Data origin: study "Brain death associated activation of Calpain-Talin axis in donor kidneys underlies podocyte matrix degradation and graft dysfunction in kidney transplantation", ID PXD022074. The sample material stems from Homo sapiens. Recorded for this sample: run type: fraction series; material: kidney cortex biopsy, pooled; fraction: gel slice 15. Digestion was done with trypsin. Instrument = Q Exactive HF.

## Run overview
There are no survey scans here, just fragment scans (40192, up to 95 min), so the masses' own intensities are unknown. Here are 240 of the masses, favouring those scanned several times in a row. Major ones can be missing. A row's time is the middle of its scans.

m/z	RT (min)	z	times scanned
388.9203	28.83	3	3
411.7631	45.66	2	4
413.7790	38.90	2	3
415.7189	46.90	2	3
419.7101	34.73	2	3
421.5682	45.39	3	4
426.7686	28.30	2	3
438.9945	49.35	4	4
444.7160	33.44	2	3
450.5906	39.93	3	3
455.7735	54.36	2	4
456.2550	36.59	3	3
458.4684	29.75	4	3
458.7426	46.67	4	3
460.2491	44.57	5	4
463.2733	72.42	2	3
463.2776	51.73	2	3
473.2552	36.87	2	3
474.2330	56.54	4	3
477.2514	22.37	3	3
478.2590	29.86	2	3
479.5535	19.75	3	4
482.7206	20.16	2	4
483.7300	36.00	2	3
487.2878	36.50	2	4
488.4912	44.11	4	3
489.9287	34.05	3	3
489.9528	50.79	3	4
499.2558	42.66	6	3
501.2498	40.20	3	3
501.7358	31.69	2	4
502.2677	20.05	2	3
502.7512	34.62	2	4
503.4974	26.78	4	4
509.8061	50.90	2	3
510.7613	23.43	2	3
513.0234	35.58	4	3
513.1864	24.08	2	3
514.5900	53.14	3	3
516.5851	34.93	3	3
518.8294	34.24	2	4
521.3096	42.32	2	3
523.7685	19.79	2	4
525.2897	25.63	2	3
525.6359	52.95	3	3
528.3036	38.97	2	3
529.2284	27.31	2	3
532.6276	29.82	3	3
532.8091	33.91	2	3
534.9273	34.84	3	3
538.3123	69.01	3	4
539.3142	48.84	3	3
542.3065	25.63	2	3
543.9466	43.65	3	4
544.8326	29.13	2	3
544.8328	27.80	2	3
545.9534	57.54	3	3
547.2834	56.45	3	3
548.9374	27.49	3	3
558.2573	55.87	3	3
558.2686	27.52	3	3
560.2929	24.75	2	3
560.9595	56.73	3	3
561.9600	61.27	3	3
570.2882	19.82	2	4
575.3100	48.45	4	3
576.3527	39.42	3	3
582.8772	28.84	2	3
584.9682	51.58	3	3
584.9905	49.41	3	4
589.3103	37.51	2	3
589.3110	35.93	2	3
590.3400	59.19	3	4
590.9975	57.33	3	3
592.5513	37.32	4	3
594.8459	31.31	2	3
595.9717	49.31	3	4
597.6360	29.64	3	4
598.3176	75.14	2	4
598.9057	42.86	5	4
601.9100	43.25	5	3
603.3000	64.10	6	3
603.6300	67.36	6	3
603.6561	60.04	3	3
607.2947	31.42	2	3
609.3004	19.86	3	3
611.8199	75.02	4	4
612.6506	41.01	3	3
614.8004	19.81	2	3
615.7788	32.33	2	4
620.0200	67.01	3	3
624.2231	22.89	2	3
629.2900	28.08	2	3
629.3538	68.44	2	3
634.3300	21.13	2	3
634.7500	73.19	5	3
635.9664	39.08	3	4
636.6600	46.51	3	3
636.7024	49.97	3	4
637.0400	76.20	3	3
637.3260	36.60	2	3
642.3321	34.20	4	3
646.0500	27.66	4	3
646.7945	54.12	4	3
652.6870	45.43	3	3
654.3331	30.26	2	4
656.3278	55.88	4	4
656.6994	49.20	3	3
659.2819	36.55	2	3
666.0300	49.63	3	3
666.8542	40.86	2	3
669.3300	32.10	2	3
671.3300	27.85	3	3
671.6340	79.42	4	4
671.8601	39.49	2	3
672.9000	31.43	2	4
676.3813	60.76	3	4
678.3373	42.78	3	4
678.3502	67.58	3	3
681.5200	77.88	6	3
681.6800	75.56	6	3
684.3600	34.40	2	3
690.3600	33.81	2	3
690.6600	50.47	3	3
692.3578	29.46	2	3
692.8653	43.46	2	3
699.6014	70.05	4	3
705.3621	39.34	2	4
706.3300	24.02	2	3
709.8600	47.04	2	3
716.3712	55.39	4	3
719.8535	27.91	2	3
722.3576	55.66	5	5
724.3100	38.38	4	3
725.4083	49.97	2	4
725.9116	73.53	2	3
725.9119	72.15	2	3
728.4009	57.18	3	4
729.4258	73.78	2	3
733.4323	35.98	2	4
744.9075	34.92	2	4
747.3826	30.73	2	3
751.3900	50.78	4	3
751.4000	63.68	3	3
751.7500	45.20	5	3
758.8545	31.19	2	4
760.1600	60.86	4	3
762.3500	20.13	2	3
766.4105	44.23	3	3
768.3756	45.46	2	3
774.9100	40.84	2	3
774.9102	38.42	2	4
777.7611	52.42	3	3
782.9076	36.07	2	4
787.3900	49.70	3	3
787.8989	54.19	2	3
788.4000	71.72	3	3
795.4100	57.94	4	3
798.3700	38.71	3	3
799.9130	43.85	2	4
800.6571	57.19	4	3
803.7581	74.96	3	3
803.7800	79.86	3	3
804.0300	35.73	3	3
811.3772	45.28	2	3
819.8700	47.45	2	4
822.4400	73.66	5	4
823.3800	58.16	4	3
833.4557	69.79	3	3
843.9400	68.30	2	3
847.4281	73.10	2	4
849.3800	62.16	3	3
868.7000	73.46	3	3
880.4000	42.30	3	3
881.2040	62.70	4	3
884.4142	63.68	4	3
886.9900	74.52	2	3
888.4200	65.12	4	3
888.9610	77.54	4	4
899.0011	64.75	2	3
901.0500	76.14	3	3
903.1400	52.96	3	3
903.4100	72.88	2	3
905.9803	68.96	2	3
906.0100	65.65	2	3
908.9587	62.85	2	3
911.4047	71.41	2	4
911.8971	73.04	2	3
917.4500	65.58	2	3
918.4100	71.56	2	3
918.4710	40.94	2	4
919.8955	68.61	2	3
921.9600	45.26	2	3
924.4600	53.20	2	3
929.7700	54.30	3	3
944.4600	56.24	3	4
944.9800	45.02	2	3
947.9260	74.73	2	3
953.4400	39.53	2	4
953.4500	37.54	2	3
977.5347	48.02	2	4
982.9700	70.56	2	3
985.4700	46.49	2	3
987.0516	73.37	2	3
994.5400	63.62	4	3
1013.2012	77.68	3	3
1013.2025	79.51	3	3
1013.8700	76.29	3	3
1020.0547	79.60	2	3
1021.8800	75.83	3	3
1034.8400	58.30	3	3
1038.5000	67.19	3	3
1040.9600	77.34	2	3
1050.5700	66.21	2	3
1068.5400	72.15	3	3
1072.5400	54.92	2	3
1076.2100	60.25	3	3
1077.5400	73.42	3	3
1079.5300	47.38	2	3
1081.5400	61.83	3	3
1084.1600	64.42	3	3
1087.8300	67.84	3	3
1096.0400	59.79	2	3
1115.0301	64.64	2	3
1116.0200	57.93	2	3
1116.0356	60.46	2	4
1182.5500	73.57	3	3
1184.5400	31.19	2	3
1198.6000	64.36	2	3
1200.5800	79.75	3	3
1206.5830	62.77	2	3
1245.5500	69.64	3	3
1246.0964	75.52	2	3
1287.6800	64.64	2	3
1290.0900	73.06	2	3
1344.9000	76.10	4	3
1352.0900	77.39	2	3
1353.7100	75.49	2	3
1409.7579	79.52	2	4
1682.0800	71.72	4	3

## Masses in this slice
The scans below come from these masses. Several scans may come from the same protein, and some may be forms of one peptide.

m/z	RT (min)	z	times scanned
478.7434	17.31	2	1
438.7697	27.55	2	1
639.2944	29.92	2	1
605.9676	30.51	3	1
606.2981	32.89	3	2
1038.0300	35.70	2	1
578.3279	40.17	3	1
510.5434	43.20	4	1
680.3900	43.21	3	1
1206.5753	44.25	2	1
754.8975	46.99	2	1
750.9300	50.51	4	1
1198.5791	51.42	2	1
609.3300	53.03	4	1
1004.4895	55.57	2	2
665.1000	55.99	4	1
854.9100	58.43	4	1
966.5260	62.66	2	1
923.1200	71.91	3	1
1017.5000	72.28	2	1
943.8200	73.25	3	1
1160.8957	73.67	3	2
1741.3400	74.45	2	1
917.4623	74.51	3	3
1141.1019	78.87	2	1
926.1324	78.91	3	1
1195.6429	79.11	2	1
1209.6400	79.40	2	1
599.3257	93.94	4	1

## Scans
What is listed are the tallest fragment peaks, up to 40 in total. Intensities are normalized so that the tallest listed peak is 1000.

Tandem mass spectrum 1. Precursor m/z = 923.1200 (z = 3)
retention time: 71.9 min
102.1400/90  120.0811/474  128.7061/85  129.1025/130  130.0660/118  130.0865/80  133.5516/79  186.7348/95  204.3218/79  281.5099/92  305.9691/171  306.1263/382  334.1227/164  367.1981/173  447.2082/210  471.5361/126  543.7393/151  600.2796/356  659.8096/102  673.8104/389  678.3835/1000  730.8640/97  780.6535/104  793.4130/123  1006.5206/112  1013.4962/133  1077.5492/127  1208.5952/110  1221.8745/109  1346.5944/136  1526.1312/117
What it could be:
- M(+15.99)WISSAEHAGLFLVMANVDPTIGYK as its M+1 isotope: likely, 75%
- MW(+15.99)ISSAEHAGLFLVMANVDPTIGYK as its M+1 isotope: unlikely, 10%
These differ only in where the modification sits.
Fragment annotation under the best match: 120.0811 is F immonium | 129.1025 is y1-H2O | 130.0865 is y1-NH3 | 306.1263 is a2 | 334.1227 is b2 | 367.1981 is y3 | 447.2082 is b3 | 543.7393 is b10++ | 600.2796 is b11++ | 673.8104 is b12++ | 678.3835 is y6 | 793.4130 is y7 | 1006.5206 is y9 | 1077.5492 is y10 | 1208.5952 is y11

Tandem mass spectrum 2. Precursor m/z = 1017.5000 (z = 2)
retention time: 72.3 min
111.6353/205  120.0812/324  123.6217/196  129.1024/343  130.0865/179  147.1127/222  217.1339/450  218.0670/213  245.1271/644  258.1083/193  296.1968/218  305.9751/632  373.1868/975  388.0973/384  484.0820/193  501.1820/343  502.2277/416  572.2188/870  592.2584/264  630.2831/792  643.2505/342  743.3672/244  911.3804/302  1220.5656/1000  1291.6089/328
What it could be:
- (+26.02)-FAQEQIAPLVSTMDENSK: probable, 90%
Fragment annotation: 120.0812 is F immonium | 129.1024 is y1-H2O | 130.0865 is y1-NH3 | 147.1127 is y1 | 217.1339 is a2 | 245.1271 is b2 | 258.1083 is int QE | 373.1868 is b3 | 502.2277 is b4 | 592.2584 is y5 | 630.2831 is b5 | 743.3672 is b6 | 911.3804 is y8 | 1220.5656 is y11 | 1291.6089 is y12

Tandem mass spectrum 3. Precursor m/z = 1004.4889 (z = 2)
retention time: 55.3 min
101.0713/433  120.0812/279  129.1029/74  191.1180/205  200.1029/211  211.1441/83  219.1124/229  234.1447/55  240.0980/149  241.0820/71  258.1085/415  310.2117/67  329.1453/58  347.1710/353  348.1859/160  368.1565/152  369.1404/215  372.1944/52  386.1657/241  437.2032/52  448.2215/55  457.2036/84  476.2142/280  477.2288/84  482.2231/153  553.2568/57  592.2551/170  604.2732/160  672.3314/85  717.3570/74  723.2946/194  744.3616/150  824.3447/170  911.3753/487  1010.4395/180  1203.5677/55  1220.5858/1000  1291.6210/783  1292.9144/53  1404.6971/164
Against scan 2, this peptide measures about 26.02 Da lighter. Shared peaks include scan 2's y5, y8, y11 and y12. Shifted by that mass: that scan's b3 to 347.1710, b4 to 476.2142, b5 to 604.2732, b6 to 717.3570.
What it could be:
- FAQEQIAPLVSTMDENSK: confident, 99%
Fragment annotation: 101.0713 is Q immonium | 120.0812 is F immonium | 129.1029 is y1-H2O | 191.1180 is a2 | 200.1029 is int AQ | 211.1441 is int PL | 219.1124 is b2 | 234.1447 is y2 | 240.0980 is int QE-H2O | 258.1085 is int QE | 310.2117 is int PLV | 329.1453 is int AQE | 347.1710 is b3 | 348.1859 is y3 | 368.1565 is int QEQ-H2O | 386.1657 is int QEQ | 448.2215 is a4 | 457.2036 is int AQEQ | 476.2142 is b4 | 477.2288 is y4 | 553.2568 is y10-H2O++ | 592.2551 is y5 | 604.2732 is b5 | 717.3570 is b6 | 723.2946 is y6 | 824.3447 is y7 | 911.3753 is y8 | 1010.4395 is y9 | 1203.5677 is y11-NH3 | 1220.5858 is y11 | 1291.6210 is y12 | 1404.6971 is y13

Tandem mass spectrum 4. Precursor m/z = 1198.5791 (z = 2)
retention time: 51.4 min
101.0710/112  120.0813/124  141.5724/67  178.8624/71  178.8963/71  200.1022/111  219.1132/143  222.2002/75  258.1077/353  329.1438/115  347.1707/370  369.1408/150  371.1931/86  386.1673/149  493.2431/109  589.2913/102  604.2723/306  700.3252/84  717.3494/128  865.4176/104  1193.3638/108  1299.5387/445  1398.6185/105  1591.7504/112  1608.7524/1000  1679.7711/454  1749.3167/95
Against scan 3, the neutral mass is about 388.18 Da heavier. Shared peaks include that scan's b2, b3, b5 and b6. Moved by the same mass: that scan's y4 to 865.4176 (y7 here), y8 to 1299.5387 (y11 here), y9 to 1398.6185 (y12 here), y11 to 1608.7524 (y14 here), y12 to 1679.7711 (y15 here).
What it could be:
- FAQEQIAPLVSTMDENSKMEK: probable, 90%
Fragment annotation: 101.0710 is Q immonium | 120.0813 is F immonium | 200.1022 is int AQ | 219.1132 is b2 | 258.1077 is int QE | 329.1438 is int AQE | 347.1707 is b3 | 371.1931 is int EQI | 386.1673 is int QEQ | 604.2723 is b5 | 700.3252 is b6-NH3 | 717.3494 is b6 | 865.4176 is y7 | 1299.5387 is y11 | 1398.6185 is y12 | 1591.7504 is y14-NH3 | 1608.7524 is y14 | 1679.7711 is y15

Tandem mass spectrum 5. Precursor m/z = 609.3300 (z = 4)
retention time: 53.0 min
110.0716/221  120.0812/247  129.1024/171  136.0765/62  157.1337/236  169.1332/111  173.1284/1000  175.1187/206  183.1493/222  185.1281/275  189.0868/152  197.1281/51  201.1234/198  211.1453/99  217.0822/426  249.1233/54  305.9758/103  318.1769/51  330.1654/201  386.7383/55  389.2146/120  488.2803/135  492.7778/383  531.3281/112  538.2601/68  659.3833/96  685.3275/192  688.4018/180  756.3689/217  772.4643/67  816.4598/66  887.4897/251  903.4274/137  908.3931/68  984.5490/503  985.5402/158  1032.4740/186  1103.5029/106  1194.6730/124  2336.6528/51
What it could be:
- SLEEC(+57.02)LEKHLPLPDLQEVKR as its M+1 isotope: probable, 90%
Fragment annotation: 110.0716 is H immonium | 173.1284 is a2 | 175.1187 is y1 | 183.1493 is int LP-CO | 201.1234 is b2 | 211.1453 is int LP | 330.1654 is b3 | 386.7383 is y6++ | 492.7778 is y8++ | 531.3281 is y4 | 659.3833 is y5 | 772.4643 is y6 | 887.4897 is y7 | 984.5490 is y8 | 1194.6730 is y10

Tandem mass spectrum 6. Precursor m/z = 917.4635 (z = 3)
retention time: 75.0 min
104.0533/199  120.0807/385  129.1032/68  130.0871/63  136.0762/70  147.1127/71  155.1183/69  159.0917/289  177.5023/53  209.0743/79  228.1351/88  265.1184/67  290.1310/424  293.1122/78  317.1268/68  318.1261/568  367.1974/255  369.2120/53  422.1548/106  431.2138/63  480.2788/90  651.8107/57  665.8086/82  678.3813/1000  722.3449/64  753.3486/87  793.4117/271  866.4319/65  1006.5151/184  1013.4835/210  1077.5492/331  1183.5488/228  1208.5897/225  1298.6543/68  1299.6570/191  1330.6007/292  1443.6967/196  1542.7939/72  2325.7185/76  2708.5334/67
What it could be:
- MWISSAEHAGLFLVMANVDPTIGYK: confident, 99%
Fragment annotation: 104.0533 is M immonium | 120.0807 is F immonium | 129.1032 is y1-H2O | 130.0871 is y1-NH3 | 136.0762 is Y immonium | 147.1127 is y1 | 159.0917 is W immonium | 290.1310 is a2 | 317.1268 is int MAN | 318.1261 is b2 | 367.1974 is y3 | 369.2120 is int PTIG | 431.2138 is b3 | 480.2788 is y4 | 665.8086 is b12++ | 678.3813 is y6 | 722.3449 is b13++ | 793.4117 is y7 | 1006.5151 is y9 | 1077.5492 is y10 | 1183.5488 is b11 | 1208.5897 is y11 | 1330.6007 is b12 | 1443.6967 is b13 | 1542.7939 is b14

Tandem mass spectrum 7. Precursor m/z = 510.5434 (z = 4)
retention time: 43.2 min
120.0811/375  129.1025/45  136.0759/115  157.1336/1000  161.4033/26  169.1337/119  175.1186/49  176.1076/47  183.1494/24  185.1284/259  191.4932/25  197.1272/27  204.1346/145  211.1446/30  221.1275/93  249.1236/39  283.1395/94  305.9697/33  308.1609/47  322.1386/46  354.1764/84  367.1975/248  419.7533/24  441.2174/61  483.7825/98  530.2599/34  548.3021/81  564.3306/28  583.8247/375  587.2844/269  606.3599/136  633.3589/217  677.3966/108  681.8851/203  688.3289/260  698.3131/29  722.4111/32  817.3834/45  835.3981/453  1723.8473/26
What it could be:
- IPLPANAPVAEQVSALHRR: confident, 99%
Fragment annotation: 175.1186 is y1 | 183.1494 is a2 | 211.1446 is b2 | 283.1395 is int PAN | 354.1764 is int PANA | 419.7533 is y7++ | 483.7825 is y8++ | 548.3021 is y9++ | 564.3306 is y4-NH3 | 583.8247 is y10++ | 606.3599 is b6 | 633.3589 is y11++ | 677.3966 is b7 | 681.8851 is y12++ | 722.4111 is y6-NH3
Probable second peptide in the scan: AIFTGYYGK [z=2] - 185.1284 is b2 | 204.1346 is y2 | 367.1975 is y3 | 530.2599 is y4 | 587.2844 is y5 | 688.3289 is y6 | 835.3981 is y7

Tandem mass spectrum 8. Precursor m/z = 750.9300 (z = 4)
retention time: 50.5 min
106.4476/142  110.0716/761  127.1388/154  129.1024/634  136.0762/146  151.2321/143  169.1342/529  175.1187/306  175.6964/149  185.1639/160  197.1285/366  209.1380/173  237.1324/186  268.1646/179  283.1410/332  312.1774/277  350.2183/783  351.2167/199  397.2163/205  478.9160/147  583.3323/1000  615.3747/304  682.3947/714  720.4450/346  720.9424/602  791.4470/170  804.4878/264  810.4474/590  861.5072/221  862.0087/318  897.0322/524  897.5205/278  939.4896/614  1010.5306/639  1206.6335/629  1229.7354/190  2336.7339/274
What it could be:
- IVHVGLVQNRIPLPANAPVAEQVSALHR as its M+2 isotope: likely, 80%
- IVHVGLVQNRIPLPAN(+0.98)APVAEQVSALHR as its M+1 isotope: unlikely, 10%
Deamidation and a 13C precursor both add about 1 Da.
Fragment annotation under the best match: 110.0716 is H immonium | 169.1342 is int PV-CO | 175.1187 is y1 | 185.1639 is a2 | 197.1285 is int PV | 209.1380 is int VH-CO | 237.1324 is int VH | 268.1646 is int APV | 283.1410 is int PAN | 312.1774 is y2 | 350.2183 is b3 | 397.2163 is y7-NH3++ | 583.3323 is y5 | 615.3747 is b11++ | 682.3947 is y6 | 720.4450 is b13++ | 720.9424 is b13++ M+1 | 804.4878 is b15++ | 810.4474 is y7 | 861.5072 is b16++ | 862.0087 is b16++ M+1 | 897.0322 is b17++ | 939.4896 is y8 | 1010.5306 is y9 | 1229.7354 is b11

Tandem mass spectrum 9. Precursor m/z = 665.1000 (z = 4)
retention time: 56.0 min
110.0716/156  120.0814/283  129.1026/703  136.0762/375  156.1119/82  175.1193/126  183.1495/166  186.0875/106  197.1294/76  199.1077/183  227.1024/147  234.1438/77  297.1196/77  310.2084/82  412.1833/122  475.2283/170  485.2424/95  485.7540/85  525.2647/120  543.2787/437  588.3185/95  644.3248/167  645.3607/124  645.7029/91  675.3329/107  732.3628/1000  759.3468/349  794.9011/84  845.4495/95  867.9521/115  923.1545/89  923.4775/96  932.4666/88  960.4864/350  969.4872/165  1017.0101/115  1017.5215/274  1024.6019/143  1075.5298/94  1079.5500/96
What it could be:
- VPEAN(+0.98)ILGQIGHGYKYAIGSLNEGR: possible, 40%
- VPEANILGQIGHGYKYAIGSLNEGR as its M+1 isotope: unlikely, 35%
- VPEANILGQ(+0.98)IGHGYKYAIGSLNEGR: unlikely, 10%
Fragment annotation under the best match: 110.0716 is H immonium | 136.0762 is Y immonium | 175.1193 is y1 | 197.1294 is b2 | 475.2283 is y4 | 588.3185 is y5 | 675.3329 is y6 | 732.3628 is y7 | 845.4495 is y8 | 867.9521 is y16++ | 923.4775 is b9 | 960.4864 is y18++ | 1079.5500 is y10

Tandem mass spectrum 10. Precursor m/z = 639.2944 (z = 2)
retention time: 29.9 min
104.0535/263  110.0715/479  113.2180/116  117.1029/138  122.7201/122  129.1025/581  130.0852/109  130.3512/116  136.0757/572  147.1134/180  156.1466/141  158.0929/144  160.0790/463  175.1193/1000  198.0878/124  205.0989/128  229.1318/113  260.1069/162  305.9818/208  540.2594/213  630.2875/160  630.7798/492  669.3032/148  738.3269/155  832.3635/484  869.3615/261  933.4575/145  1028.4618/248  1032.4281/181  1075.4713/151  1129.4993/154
What it could be:
- MTGRYEMYAR: confident, 99%
Fragment annotation: 104.0535 is M immonium | 136.0757 is Y immonium | 158.0929 is y1-NH3 | 175.1193 is y1 | 205.0989 is a2 | 229.1318 is y2-NH3 | 540.2594 is y4 | 630.2875 is p-H2O++ | 630.7798 is p-NH3++ | 669.3032 is y5 | 738.3269 is b6 | 832.3635 is y6 | 869.3615 is b7 | 1028.4618 is y8-NH3 | 1032.4281 is b8 | 1129.4993 is y9-NH3

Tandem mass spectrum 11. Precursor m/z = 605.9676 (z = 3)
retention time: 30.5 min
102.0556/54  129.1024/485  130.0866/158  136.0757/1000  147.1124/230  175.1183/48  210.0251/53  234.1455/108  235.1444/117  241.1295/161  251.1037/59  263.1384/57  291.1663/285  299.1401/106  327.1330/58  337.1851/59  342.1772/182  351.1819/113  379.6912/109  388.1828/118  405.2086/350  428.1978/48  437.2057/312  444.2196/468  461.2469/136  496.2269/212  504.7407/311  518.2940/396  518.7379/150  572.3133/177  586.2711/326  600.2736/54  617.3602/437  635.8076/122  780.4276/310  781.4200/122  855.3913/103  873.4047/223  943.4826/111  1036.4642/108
What it could be:
- TRADKEGDYYVLNGSK: confident, 99%
Fragment annotation: 102.0556 is E immonium | 129.1024 is y1-H2O | 130.0866 is y1-NH3 | 136.0757 is Y immonium | 147.1124 is y1 | 234.1455 is y2 | 235.1444 is int YV-CO | 241.1295 is b2-NH3 | 263.1384 is int YV | 291.1663 is y3 | 299.1401 is int YY-CO | 327.1330 is int YY | 342.1772 is b6-H2O++ | 351.1819 is b6++ | 379.6912 is b7++ | 388.1828 is y4-NH3 | 405.2086 is y4 | 428.1978 is b8-H2O++ | 437.2057 is b8++ | 444.2196 is b4 | 518.2940 is y5 | 518.7379 is b9++ | 572.3133 is b5 | 600.2736 is b10++ | 617.3602 is y6 | 780.4276 is y7 | 855.3913 is b8-H2O | 873.4047 is b8 | 943.4826 is y8 | 1036.4642 is b9

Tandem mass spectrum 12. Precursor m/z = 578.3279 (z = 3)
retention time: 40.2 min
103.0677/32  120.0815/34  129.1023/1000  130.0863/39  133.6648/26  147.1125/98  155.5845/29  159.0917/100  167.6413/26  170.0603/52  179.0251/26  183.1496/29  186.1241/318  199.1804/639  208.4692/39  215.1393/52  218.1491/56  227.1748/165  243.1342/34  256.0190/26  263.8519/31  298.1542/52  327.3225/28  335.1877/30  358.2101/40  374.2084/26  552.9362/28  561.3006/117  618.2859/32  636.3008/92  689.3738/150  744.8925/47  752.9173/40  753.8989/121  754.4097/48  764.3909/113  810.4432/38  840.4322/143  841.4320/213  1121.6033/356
What it could be:
- LLEAGKPFIKEASMAK: confident, 99%
Fragment annotation: 120.0815 is F immonium | 129.1023 is y1-H2O | 130.0863 is y1-NH3 | 147.1125 is y1 | 186.1241 is int GK | 199.1804 is a2 | 215.1393 is int LE-CO | 218.1491 is y2 | 227.1748 is b2 | 243.1342 is int LE | 358.2101 is int PFI | 561.3006 is y10++ | 618.2859 is y6-H2O | 636.3008 is y6 | 689.3738 is y13++ | 744.8925 is y14-H2O++ | 753.8989 is y14++ | 764.3909 is y7 | 810.4432 is y15++ | 1121.6033 is y10

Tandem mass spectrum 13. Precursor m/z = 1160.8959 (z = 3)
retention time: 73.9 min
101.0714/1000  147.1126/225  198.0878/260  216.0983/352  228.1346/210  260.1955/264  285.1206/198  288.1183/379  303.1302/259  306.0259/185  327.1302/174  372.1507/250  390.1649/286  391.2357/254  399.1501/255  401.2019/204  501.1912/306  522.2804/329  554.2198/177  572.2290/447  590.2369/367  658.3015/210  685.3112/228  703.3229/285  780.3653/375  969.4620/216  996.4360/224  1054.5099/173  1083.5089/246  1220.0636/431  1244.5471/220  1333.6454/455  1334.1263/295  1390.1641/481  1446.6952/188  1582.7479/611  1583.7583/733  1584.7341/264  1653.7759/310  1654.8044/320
What it could be:
- SSQSEALLNITNN(+0.98)GIHFAPLQTFTDEEMMIK: possible, 60%
- SSQSEALLNITNNGIHFAPLQTFTDEEMMIK as its M+1 isotope: unlikely, 15%
- SSQSEALLN(+0.98)ITNNGIHFAPLQTFTDEEMMIK: unlikely, 10%
- SSQSEALLNITN(+0.98)NGIHFAPLQTFTDEEMMIK: unlikely, 10%
Fragment annotation under the best match: 101.0714 is Q immonium | 147.1126 is y1 | 198.0878 is int SQ-H2O | 216.0983 is int SQ | 228.1346 is int LN | 260.1955 is y2 | 285.1206 is b3-H2O | 288.1183 is int SEA | 303.1302 is b3 | 372.1507 is b4-H2O | 390.1649 is b4 | 391.2357 is y3 | 401.2019 is int SEAL | 501.1912 is b5-H2O | 522.2804 is y4 | 572.2290 is b6-H2O | 590.2369 is b6 | 685.3112 is b7-H2O | 703.3229 is b7 | 780.3653 is y6 | 969.4620 is y16++ | 996.4360 is y8 | 1054.5099 is y18++ | 1244.5471 is y10 | 1582.7479 is y13 | 1583.7583 is y13 M+1 | 1653.7759 is y14

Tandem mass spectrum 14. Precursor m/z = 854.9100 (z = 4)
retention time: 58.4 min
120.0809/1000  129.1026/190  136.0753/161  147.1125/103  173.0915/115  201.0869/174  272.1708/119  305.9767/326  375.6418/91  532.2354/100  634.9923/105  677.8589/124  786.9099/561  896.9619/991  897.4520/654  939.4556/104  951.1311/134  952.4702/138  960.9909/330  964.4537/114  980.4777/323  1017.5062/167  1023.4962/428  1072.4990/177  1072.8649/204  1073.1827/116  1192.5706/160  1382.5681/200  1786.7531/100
What it could be:
- EAFEAASREDFELQGYAFEAAEEQLRRPR as its M+1 isotope: probable, 85%
Fragment annotation: 120.0809 is F immonium | 136.0753 is Y immonium | 173.0915 is a2 | 201.0869 is b2 | 272.1708 is y2 | 677.8589 is y11++ | 786.9099 is y13++ | 896.9619 is y15++ | 952.4702 is y16-NH3++ | 960.9909 is y16++ | 980.4777 is y25+++ | 1023.4962 is y26+++ | 1382.5681 is b12

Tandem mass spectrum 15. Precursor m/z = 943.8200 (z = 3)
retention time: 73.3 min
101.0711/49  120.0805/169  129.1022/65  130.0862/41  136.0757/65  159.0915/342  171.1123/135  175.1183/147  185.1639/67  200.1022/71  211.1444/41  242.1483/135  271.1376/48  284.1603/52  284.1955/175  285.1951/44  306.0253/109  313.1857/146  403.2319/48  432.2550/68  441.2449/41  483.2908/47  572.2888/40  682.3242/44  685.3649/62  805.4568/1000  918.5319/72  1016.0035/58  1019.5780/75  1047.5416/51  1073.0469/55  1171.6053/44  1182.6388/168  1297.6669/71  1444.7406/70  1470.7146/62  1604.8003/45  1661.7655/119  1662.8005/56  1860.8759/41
What it could be:
- IGIAAQMLGLAQGC(+57.02)FDYTIPYIKER as its M+1 isotope: confident, 98%
Fragment annotation: 101.0711 is Q immonium | 120.0805 is F immonium | 136.0757 is Y immonium | 171.1123 is b2 | 175.1183 is y1 | 200.1022 is int AQ | 211.1444 is int IP | 242.1483 is int GIA | 271.1376 is int AAQ | 284.1955 is b3 | 313.1857 is int LAQ | 403.2319 is y6++ | 432.2550 is y3 | 685.3649 is b7 | 805.4568 is y6 | 918.5319 is y7 | 1016.0035 is y17++ | 1019.5780 is y8 | 1182.6388 is y9 | 1297.6669 is y10 | 1444.7406 is y11 | 1604.8003 is y12 | 1860.8759 is y15

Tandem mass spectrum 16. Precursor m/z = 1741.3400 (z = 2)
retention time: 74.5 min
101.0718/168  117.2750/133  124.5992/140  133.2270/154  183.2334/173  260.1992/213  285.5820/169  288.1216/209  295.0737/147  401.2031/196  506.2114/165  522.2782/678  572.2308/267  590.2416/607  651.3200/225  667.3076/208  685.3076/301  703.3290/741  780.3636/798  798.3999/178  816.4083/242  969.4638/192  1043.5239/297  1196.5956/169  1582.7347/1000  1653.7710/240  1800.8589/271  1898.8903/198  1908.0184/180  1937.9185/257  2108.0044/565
What it could be:
- SSQSEALLNITNN(+0.98)GIHFAPLQTFTDEEMMIK as its M+1 isotope: probable, 85%
Fragment annotation: 101.0718 is Q immonium | 260.1992 is y2 | 288.1216 is int SEA | 401.2031 is int SEAL | 522.2782 is y4 | 572.2308 is b6-H2O | 590.2416 is b6 | 651.3200 is y5 | 685.3076 is b7-H2O | 703.3290 is b7 | 780.3636 is y6 | 798.3999 is b8-H2O | 816.4083 is b8 | 969.4638 is y16++ | 1043.5239 is b10 | 1582.7347 is y13 | 1653.7710 is y14 | 1800.8589 is y15 | 1898.8903 is b18 | 1937.9185 is y16 | 2108.0044 is y18

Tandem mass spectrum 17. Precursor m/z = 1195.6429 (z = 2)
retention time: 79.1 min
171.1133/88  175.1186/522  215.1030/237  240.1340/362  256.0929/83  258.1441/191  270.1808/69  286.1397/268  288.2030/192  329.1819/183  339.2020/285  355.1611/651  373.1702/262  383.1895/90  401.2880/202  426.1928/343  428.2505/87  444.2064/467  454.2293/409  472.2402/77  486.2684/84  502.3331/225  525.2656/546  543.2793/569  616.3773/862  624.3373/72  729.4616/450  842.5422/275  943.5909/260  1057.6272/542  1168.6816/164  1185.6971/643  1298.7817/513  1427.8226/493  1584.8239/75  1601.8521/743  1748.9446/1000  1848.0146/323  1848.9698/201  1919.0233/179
What it could be:
- VDASVAVFC(+71.04)EIQNTLINTLIR: probable, 90%
Fragment annotation: 171.1133 is int VA | 175.1186 is y1 | 215.1030 is b2 | 258.1441 is a3 | 270.1808 is int VAV | 286.1397 is b3 | 288.2030 is y2 | 329.1819 is int NTL | 355.1611 is b4-H2O | 373.1702 is b4 | 401.2880 is y3 | 454.2293 is b5-H2O | 472.2402 is b5 | 502.3331 is y4 | 525.2656 is b6-H2O | 543.2793 is b6 | 616.3773 is y5 | 624.3373 is b7-H2O | 729.4616 is y6 | 842.5422 is y7 | 943.5909 is y8 | 1057.6272 is y9 | 1168.6816 is y10-NH3 | 1185.6971 is y10 | 1298.7817 is y11 | 1427.8226 is y12 | 1584.8239 is y13-NH3 | 1601.8521 is y13 | 1748.9446 is y14 | 1848.0146 is y15 | 1919.0233 is y16

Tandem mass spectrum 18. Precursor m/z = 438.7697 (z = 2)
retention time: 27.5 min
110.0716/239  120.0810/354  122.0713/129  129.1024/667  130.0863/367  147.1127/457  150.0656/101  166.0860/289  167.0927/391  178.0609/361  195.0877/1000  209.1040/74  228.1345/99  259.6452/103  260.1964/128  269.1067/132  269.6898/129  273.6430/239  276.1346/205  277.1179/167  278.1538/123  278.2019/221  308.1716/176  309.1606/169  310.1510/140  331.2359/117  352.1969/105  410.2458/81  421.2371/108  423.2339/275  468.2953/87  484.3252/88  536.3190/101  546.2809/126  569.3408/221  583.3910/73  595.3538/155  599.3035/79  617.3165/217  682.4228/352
What it could be:
- KKQVVQF: probable, 90%
Fragment annotation: 120.0810 is F immonium | 166.0860 is y1 | 276.1346 is y2-H2O | 277.1179 is y2-NH3 | 484.3252 is b4 | 583.3910 is b5

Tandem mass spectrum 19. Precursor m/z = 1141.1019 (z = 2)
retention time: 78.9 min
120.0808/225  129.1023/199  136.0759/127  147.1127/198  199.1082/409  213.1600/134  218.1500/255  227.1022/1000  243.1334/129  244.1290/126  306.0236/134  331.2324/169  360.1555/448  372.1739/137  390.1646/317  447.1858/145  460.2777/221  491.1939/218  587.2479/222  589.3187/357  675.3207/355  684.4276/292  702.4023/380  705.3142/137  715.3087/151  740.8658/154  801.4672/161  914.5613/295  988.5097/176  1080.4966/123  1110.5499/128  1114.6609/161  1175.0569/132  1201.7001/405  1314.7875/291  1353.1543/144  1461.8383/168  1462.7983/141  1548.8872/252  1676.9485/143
What it could be:
- PEYGGTGASFLSTVLVIEELAK: confident, 99%
Fragment annotation: 120.0808 is F immonium | 129.1023 is y1-H2O | 136.0759 is Y immonium | 147.1127 is y1 | 199.1082 is a2 | 213.1600 is int VL | 218.1500 is y2 | 227.1022 is b2 | 243.1334 is int IE | 331.2324 is y3 | 372.1739 is int IEE | 390.1646 is b3 | 447.1858 is b4 | 460.2777 is y4 | 587.2479 is b6-H2O | 589.3187 is y5 | 702.4023 is y6 | 715.3087 is b8-H2O | 801.4672 is y7 | 914.5613 is y8 | 1080.4966 is b11 | 1114.6609 is y10 | 1201.7001 is y11 | 1314.7875 is y12 | 1461.8383 is y13 | 1548.8872 is y14 | 1676.9485 is y16

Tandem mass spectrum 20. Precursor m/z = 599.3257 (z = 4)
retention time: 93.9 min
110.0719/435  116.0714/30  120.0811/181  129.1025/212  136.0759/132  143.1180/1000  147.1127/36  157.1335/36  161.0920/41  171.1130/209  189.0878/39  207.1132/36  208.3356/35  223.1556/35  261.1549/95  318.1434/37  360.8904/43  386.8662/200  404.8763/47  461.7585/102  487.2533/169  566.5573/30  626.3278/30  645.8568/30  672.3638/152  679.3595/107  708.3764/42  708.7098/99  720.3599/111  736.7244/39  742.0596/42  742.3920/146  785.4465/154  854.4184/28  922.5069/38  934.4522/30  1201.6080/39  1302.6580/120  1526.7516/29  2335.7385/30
What it could be:
- GITSFLVDRDTPGLHIGKPENK: confident, 99%
Fragment annotation: 110.0719 is H immonium | 120.0811 is F immonium | 129.1025 is y1-H2O | 143.1180 is a2 | 147.1127 is y1 | 161.0920 is int TS-CO | 171.1130 is b2 | 189.0878 is int TS | 261.1549 is y2 | 461.7585 is y8++ | 487.2533 is y4 | 645.8568 is y12++ | 672.3638 is y6 | 679.3595 is y18+++ | 708.3764 is y19+++ | 708.7098 is y19+++ M+1 | 742.0596 is y20+++ | 785.4465 is y7 | 922.5069 is y8 | 1302.6580 is b12

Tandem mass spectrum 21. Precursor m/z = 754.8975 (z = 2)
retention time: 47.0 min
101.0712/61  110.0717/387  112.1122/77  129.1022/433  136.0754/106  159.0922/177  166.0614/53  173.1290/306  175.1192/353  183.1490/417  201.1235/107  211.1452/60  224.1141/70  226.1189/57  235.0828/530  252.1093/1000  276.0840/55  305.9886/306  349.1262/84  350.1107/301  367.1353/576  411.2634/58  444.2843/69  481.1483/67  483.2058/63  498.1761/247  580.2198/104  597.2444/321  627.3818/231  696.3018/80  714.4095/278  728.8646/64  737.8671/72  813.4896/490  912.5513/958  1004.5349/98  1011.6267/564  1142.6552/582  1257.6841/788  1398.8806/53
What it could be:
- NHDMVVVSPILER: confident, 99%
Fragment annotation: 110.0717 is H immonium | 175.1192 is y1 | 183.1490 is int PI-CO | 211.1452 is int PI | 224.1141 is a2 | 235.0828 is b2-NH3 | 252.1093 is b2 | 349.1262 is b3-H2O | 350.1107 is b3-NH3 | 367.1353 is b3 | 481.1483 is b4-NH3 | 498.1761 is b4 | 580.2198 is b5-NH3 | 597.2444 is b5 | 627.3818 is y5 | 714.4095 is y6 | 813.4896 is y7 | 912.5513 is y8 | 1011.6267 is y9 | 1142.6552 is y10 | 1257.6841 is y11

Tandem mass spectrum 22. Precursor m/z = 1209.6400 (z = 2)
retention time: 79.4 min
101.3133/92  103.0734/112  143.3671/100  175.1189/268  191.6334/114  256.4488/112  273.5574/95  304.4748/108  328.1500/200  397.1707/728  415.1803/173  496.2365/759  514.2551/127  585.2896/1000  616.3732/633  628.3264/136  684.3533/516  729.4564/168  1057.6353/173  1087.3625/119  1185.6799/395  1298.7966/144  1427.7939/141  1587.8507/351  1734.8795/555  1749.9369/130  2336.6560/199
Relative to scan 17, the neutral mass is about 27.99 Da heavier. Shared peaks include that scan's y1, y5, y6, y9, y10, y11 and y12.
What it could be:
- (+42.01)-VDASVAVFC(+57.02)EIQNTLINTLIR: probable, 90%
Fragment annotation: 175.1189 is y1 | 328.1500 is b3 | 397.1707 is b4-H2O | 415.1803 is b4 | 496.2365 is b5-H2O | 514.2551 is b5 | 585.2896 is b6 | 616.3732 is y5 | 684.3533 is b7 | 729.4564 is y6 | 1057.6353 is y9 | 1185.6799 is y10 | 1298.7966 is y11 | 1427.7939 is y12 | 1587.8507 is y13

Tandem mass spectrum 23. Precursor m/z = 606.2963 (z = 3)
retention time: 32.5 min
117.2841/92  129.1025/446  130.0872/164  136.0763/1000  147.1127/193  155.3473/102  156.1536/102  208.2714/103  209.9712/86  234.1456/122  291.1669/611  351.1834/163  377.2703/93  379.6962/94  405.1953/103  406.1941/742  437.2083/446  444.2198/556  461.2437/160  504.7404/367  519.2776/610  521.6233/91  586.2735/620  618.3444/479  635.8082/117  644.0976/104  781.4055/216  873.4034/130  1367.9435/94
Compared with scan 11, this peptide measures about 0.99 Da heavier. Shared peaks include scan 11's b4, b6++, b7++, b8, b8++, y1, y2 and y3. Shifted by that mass: that scan's y4 to 406.1941, y5 to 519.2776, y6 to 618.3444, y7 to 781.4055.
What it could be:
- TRADKEGDYYVLN(+0.98)GSK: confident, 99%
Fragment annotation: 129.1025 is y1-H2O | 130.0872 is y1-NH3 | 136.0763 is Y immonium | 147.1127 is y1 | 234.1456 is y2 | 291.1669 is y3 | 351.1834 is b6++ | 379.6962 is b7++ | 406.1941 is y4 | 437.2083 is b8++ | 444.2198 is b4 | 519.2776 is y5 | 618.3444 is y6 | 781.4055 is y7 | 873.4034 is b8

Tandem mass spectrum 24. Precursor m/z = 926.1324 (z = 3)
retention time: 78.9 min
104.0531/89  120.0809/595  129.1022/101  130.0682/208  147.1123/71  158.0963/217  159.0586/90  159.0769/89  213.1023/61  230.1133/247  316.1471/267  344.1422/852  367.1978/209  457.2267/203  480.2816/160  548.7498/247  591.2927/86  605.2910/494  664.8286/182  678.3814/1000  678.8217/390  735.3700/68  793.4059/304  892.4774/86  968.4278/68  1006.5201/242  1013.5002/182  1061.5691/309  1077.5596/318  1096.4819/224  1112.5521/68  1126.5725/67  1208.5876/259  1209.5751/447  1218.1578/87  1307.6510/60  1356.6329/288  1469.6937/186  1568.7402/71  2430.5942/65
Relative to scan 6, the neutral mass is about 26.01 Da heavier. The peaks in common include that scan's y1, y3, y4, y6, y7, y9, y10 and y11. Shifted by that mass, divided by the ion's charge: scan 6's b2 to 344.1422, b3 to 457.2267, b11 to 1209.5751, b12 to 1356.6329, b12++ to 678.8217.
What it could be:
- (+26.02)-MWISSAEHAGLFLVMANVDPTIGYK: probable, 85%
Fragment annotation: 104.0531 is M immonium | 120.0809 is F immonium | 129.1022 is y1-H2O | 130.0682 is a1 | 147.1123 is y1 | 159.0769 is int SA | 316.1471 is a2 | 344.1422 is b2 | 367.1978 is y3 | 457.2267 is b3 | 480.2816 is y4 | 548.7498 is b10++ | 605.2910 is b11++ | 678.3814 is y6 | 678.8217 is b12++ | 735.3700 is b13++ | 793.4059 is y7 | 892.4774 is y8 | 968.4278 is b8 | 1006.5201 is y9 | 1077.5596 is y10 | 1096.4819 is b10 | 1208.5876 is y11 | 1209.5751 is b11 | 1307.6510 is y12 | 1356.6329 is b12

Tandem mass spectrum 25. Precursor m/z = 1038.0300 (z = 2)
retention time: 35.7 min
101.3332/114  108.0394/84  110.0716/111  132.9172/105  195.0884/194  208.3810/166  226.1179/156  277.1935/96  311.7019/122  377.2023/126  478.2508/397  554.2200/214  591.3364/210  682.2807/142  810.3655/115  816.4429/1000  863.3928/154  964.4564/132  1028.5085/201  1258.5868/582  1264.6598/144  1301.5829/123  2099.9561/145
What it could be:
- HGTEEQKATYLPQLTTEK as its M+1 isotope: confident, 99%
Fragment annotation: 110.0716 is H immonium | 195.0884 is b2 | 226.1179 is int PQ | 377.2023 is y3 | 478.2508 is y4 | 554.2200 is b5 | 591.3364 is y5 | 682.2807 is b6 | 810.3655 is b7 | 816.4429 is y7 | 863.3928 is b8-H2O | 964.4564 is b17++ | 1028.5085 is p-H2O++ | 1258.5868 is b11 | 1264.6598 is y11

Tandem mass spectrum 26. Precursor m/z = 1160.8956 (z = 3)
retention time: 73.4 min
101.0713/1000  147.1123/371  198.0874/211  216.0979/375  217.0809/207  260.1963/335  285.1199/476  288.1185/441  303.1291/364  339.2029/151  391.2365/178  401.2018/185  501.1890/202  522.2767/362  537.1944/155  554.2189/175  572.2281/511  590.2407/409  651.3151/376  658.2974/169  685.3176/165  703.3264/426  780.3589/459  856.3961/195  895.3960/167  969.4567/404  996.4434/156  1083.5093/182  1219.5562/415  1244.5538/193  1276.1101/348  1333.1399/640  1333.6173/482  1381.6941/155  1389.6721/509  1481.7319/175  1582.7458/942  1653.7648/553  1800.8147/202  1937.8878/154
What it could be:
- SSQSEALLNITNN(+0.98)GIHFAPLQTFTDEEMMIK: likely, 80%
- SSQSEALLNITN(+0.98)NGIHFAPLQTFTDEEMMIK: unlikely, 15%
These differ only in where the modification sits.
Fragment annotation under the best match: 101.0713 is Q immonium | 147.1123 is y1 | 198.0874 is int SQ-H2O | 216.0979 is int SQ | 217.0809 is int SE | 260.1963 is y2 | 285.1199 is b3-H2O | 288.1185 is int SEA | 303.1291 is b3 | 339.2029 is int PLQ | 391.2365 is y3 | 401.2018 is int SEAL | 501.1890 is b5-H2O | 522.2767 is y4 | 572.2281 is b6-H2O | 590.2407 is b6 | 651.3151 is y5 | 685.3176 is b7-H2O | 703.3264 is b7 | 780.3589 is y6 | 895.3960 is y7 | 969.4567 is y16++ | 996.4434 is y8 | 1219.5562 is y21++ | 1244.5538 is y10 | 1276.1101 is y22++ | 1333.1399 is y23++ | 1389.6721 is y24++ | 1481.7319 is y26++ | 1582.7458 is y13

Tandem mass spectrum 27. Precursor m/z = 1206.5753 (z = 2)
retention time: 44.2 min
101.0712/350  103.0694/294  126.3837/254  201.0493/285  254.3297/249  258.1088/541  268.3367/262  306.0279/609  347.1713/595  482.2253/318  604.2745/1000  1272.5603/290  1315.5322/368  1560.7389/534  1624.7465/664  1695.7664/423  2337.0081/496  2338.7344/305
What it could be:
- FAQEQIAPLVSTM(+15.99)DENSKMEK: possible, 50%
- FAQEQIAPLVSTMDENSKM(+15.99)EK: possible, 40%
These differ only in where the modification sits.
Fragment annotation under the best match: 101.0712 is Q immonium | 347.1713 is b3 | 604.2745 is b5 | 1315.5322 is y11 | 1560.7389 is y14-CH4SO | 1624.7465 is y14 | 1695.7664 is y15

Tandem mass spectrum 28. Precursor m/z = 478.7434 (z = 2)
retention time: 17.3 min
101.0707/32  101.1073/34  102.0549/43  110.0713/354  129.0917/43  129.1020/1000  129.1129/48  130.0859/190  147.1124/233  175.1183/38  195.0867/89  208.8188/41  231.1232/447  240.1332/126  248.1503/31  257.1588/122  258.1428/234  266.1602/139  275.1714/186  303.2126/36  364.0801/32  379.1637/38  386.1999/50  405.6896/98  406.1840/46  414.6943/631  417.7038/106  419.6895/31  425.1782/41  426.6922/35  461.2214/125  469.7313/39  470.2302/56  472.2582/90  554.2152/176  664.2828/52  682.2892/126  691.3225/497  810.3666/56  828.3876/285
What it could be:
- KHGTEEQK: confident, 99%
Fragment annotation: 101.0707 is Q immonium | 101.1073 is a1 | 102.0549 is E immonium | 110.0713 is H immonium | 129.1020 is y1-H2O | 130.0859 is y1-NH3 | 147.1124 is y1 | 195.0867 is int HG | 248.1503 is b2-H2O | 257.1588 is y2-H2O | 258.1428 is y2-NH3 | 266.1602 is b2 | 275.1714 is y2 | 386.1999 is y3-H2O | 405.6896 is b7++ | 406.1840 is y7-NH3++ | 414.6943 is y7++ | 425.1782 is int HGTE | 470.2302 is p-NH3++ | 691.3225 is y6 | 810.3666 is b7 | 828.3876 is y7

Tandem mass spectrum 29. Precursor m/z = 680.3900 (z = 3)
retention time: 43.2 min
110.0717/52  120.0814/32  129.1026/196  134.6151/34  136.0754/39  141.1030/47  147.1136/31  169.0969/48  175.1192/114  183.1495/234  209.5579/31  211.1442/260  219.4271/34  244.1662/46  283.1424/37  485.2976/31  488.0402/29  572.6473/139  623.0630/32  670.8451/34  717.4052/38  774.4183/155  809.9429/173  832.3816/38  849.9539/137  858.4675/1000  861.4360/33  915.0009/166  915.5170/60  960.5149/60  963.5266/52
What it could be:
- IPLPANAPVAEQVSALHRR: probable, 90%
Fragment annotation: 110.0717 is H immonium | 141.1030 is int PA-CO | 169.0969 is int PA | 175.1192 is y1 | 183.1495 is a2 | 211.1442 is b2 | 283.1424 is int PAN | 572.6473 is y16+++ | 717.4052 is y13++ | 774.4183 is y14++ | 809.9429 is y15++ | 849.9539 is y16-NH3++ | 858.4675 is y16++ | 915.0009 is y17++ | 963.5266 is y18++

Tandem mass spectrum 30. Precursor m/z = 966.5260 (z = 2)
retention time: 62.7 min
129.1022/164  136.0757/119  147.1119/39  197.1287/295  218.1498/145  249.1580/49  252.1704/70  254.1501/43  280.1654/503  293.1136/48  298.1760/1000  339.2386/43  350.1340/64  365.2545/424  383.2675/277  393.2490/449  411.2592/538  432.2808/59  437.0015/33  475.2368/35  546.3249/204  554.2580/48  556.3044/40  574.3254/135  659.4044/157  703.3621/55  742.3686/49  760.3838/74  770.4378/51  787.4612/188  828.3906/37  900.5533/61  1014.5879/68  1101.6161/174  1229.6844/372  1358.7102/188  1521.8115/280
What it could be:
- (+26.02)-IGTIYEGASNIQLNTIAK: probable, 90%
Fragment annotation: 129.1022 is y1-H2O | 136.0757 is Y immonium | 147.1119 is y1 | 197.1287 is b2 | 218.1498 is y2 | 280.1654 is b3-H2O | 293.1136 is int YE | 298.1760 is b3 | 350.1340 is int YEG | 383.2675 is a4 | 393.2490 is b4-H2O | 411.2592 is b4 | 432.2808 is y4 | 546.3249 is y5 | 556.3044 is b5-H2O | 574.3254 is b5 | 659.4044 is y6 | 703.3621 is b6 | 742.3686 is b7-H2O | 760.3838 is b7 | 770.4378 is y7-NH3 | 787.4612 is y7 | 900.5533 is y8 | 1014.5879 is y9 | 1101.6161 is y10 | 1229.6844 is y12 | 1358.7102 is y13 | 1521.8115 is y14

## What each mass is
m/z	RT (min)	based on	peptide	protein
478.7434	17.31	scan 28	KHGTEEQK	ACADSB
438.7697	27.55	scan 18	KKQVVQF	CRYZL1
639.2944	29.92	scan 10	MTGRYEMYAR	UPB1
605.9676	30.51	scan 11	TRADKEGDYYVLNGSK	ACADSB
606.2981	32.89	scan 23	TRADKEGDYYVLN(+0.98)GSK	ACADSB
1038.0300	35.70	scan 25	HGTEEQKATYLPQLTTEK as its M+1 isotope	ACADSB
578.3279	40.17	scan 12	LLEAGKPFIKEASMAK	ACADSB
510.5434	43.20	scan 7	IPLPANAPVAEQVSALHRR	UPB1
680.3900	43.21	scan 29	IPLPANAPVAEQVSALHRR	UPB1
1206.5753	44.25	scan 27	FAQEQIAPLVSTM(+15.99)DENSKMEK (site uncertain)	ACADSB
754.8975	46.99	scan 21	NHDMVVVSPILER	UPB1
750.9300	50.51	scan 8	IVHVGLVQNRIPLPANAPVAEQVSALHR as its M+2 isotope (uncertain)	UPB1
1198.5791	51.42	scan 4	FAQEQIAPLVSTMDENSKMEK	ACADSB
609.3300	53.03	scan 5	SLEEC(+57.02)LEKHLPLPDLQEVKR as its M+1 isotope	UPB1
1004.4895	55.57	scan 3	FAQEQIAPLVSTMDENSK	ACADSB
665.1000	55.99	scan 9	VPEAN(+0.98)ILGQIGHGYKYAIGSLNEGR (modification uncertain)	ACADSB
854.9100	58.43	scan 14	EAFEAASREDFELQGYAFEAAEEQLRRPR as its M+1 isotope	UPB1
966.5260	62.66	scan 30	(+26.02)-IGTIYEGASNIQLNTIAK	ACADSB
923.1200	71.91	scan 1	M(+15.99)WISSAEHAGLFLVMANVDPTIGYK as its M+1 isotope (site uncertain)	ACADSB
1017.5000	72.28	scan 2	(+26.02)-FAQEQIAPLVSTMDENSK	ACADSB
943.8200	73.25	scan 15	IGIAAQMLGLAQGC(+57.02)FDYTIPYIKER as its M+1 isotope	ACADSB
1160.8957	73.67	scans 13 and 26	SSQSEALLNITNN(+0.98)GIHFAPLQTFTDEEMMIK (site uncertain)	ACADSB
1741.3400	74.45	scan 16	SSQSEALLNITNN(+0.98)GIHFAPLQTFTDEEMMIK as its M+1 isotope	ACADSB
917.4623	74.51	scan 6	MWISSAEHAGLFLVMANVDPTIGYK	ACADSB
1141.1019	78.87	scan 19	PEYGGTGASFLSTVLVIEELAK	ACADSB
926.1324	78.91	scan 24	(+26.02)-MWISSAEHAGLFLVMANVDPTIGYK	ACADSB
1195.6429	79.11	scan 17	VDASVAVFC(+71.04)EIQNTLINTLIR	ACADSB
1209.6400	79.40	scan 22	(+42.01)-VDASVAVFC(+57.02)EIQNTLINTLIR	ACADSB
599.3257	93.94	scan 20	GITSFLVDRDTPGLHIGKPENK	ACADSB

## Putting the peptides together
- Scans 1, 2, 3, 4, 6, 9, 11, 12, 13, 15, 16, 17, 19, 20, 22, 23, 24, 25, 26, 27, 28 and 30: 14 peptides of Short/branched chain specific acyl-CoA dehydrogenase, mitochondrial (ACADSB, P45954). These scans cover residues 35-65, 71-91, 109-170, 190-252, 270-319, 356-371 and 409-426 of its 432 residues.
- Scans 5, 7, 8, 10, 14, 21 and 29: 6 peptides of Beta-ureidopropionase (UPB1, Q9UBR1). These scans cover residues 8-27, 42-99, 157-169 and 358-367 of its 384 residues.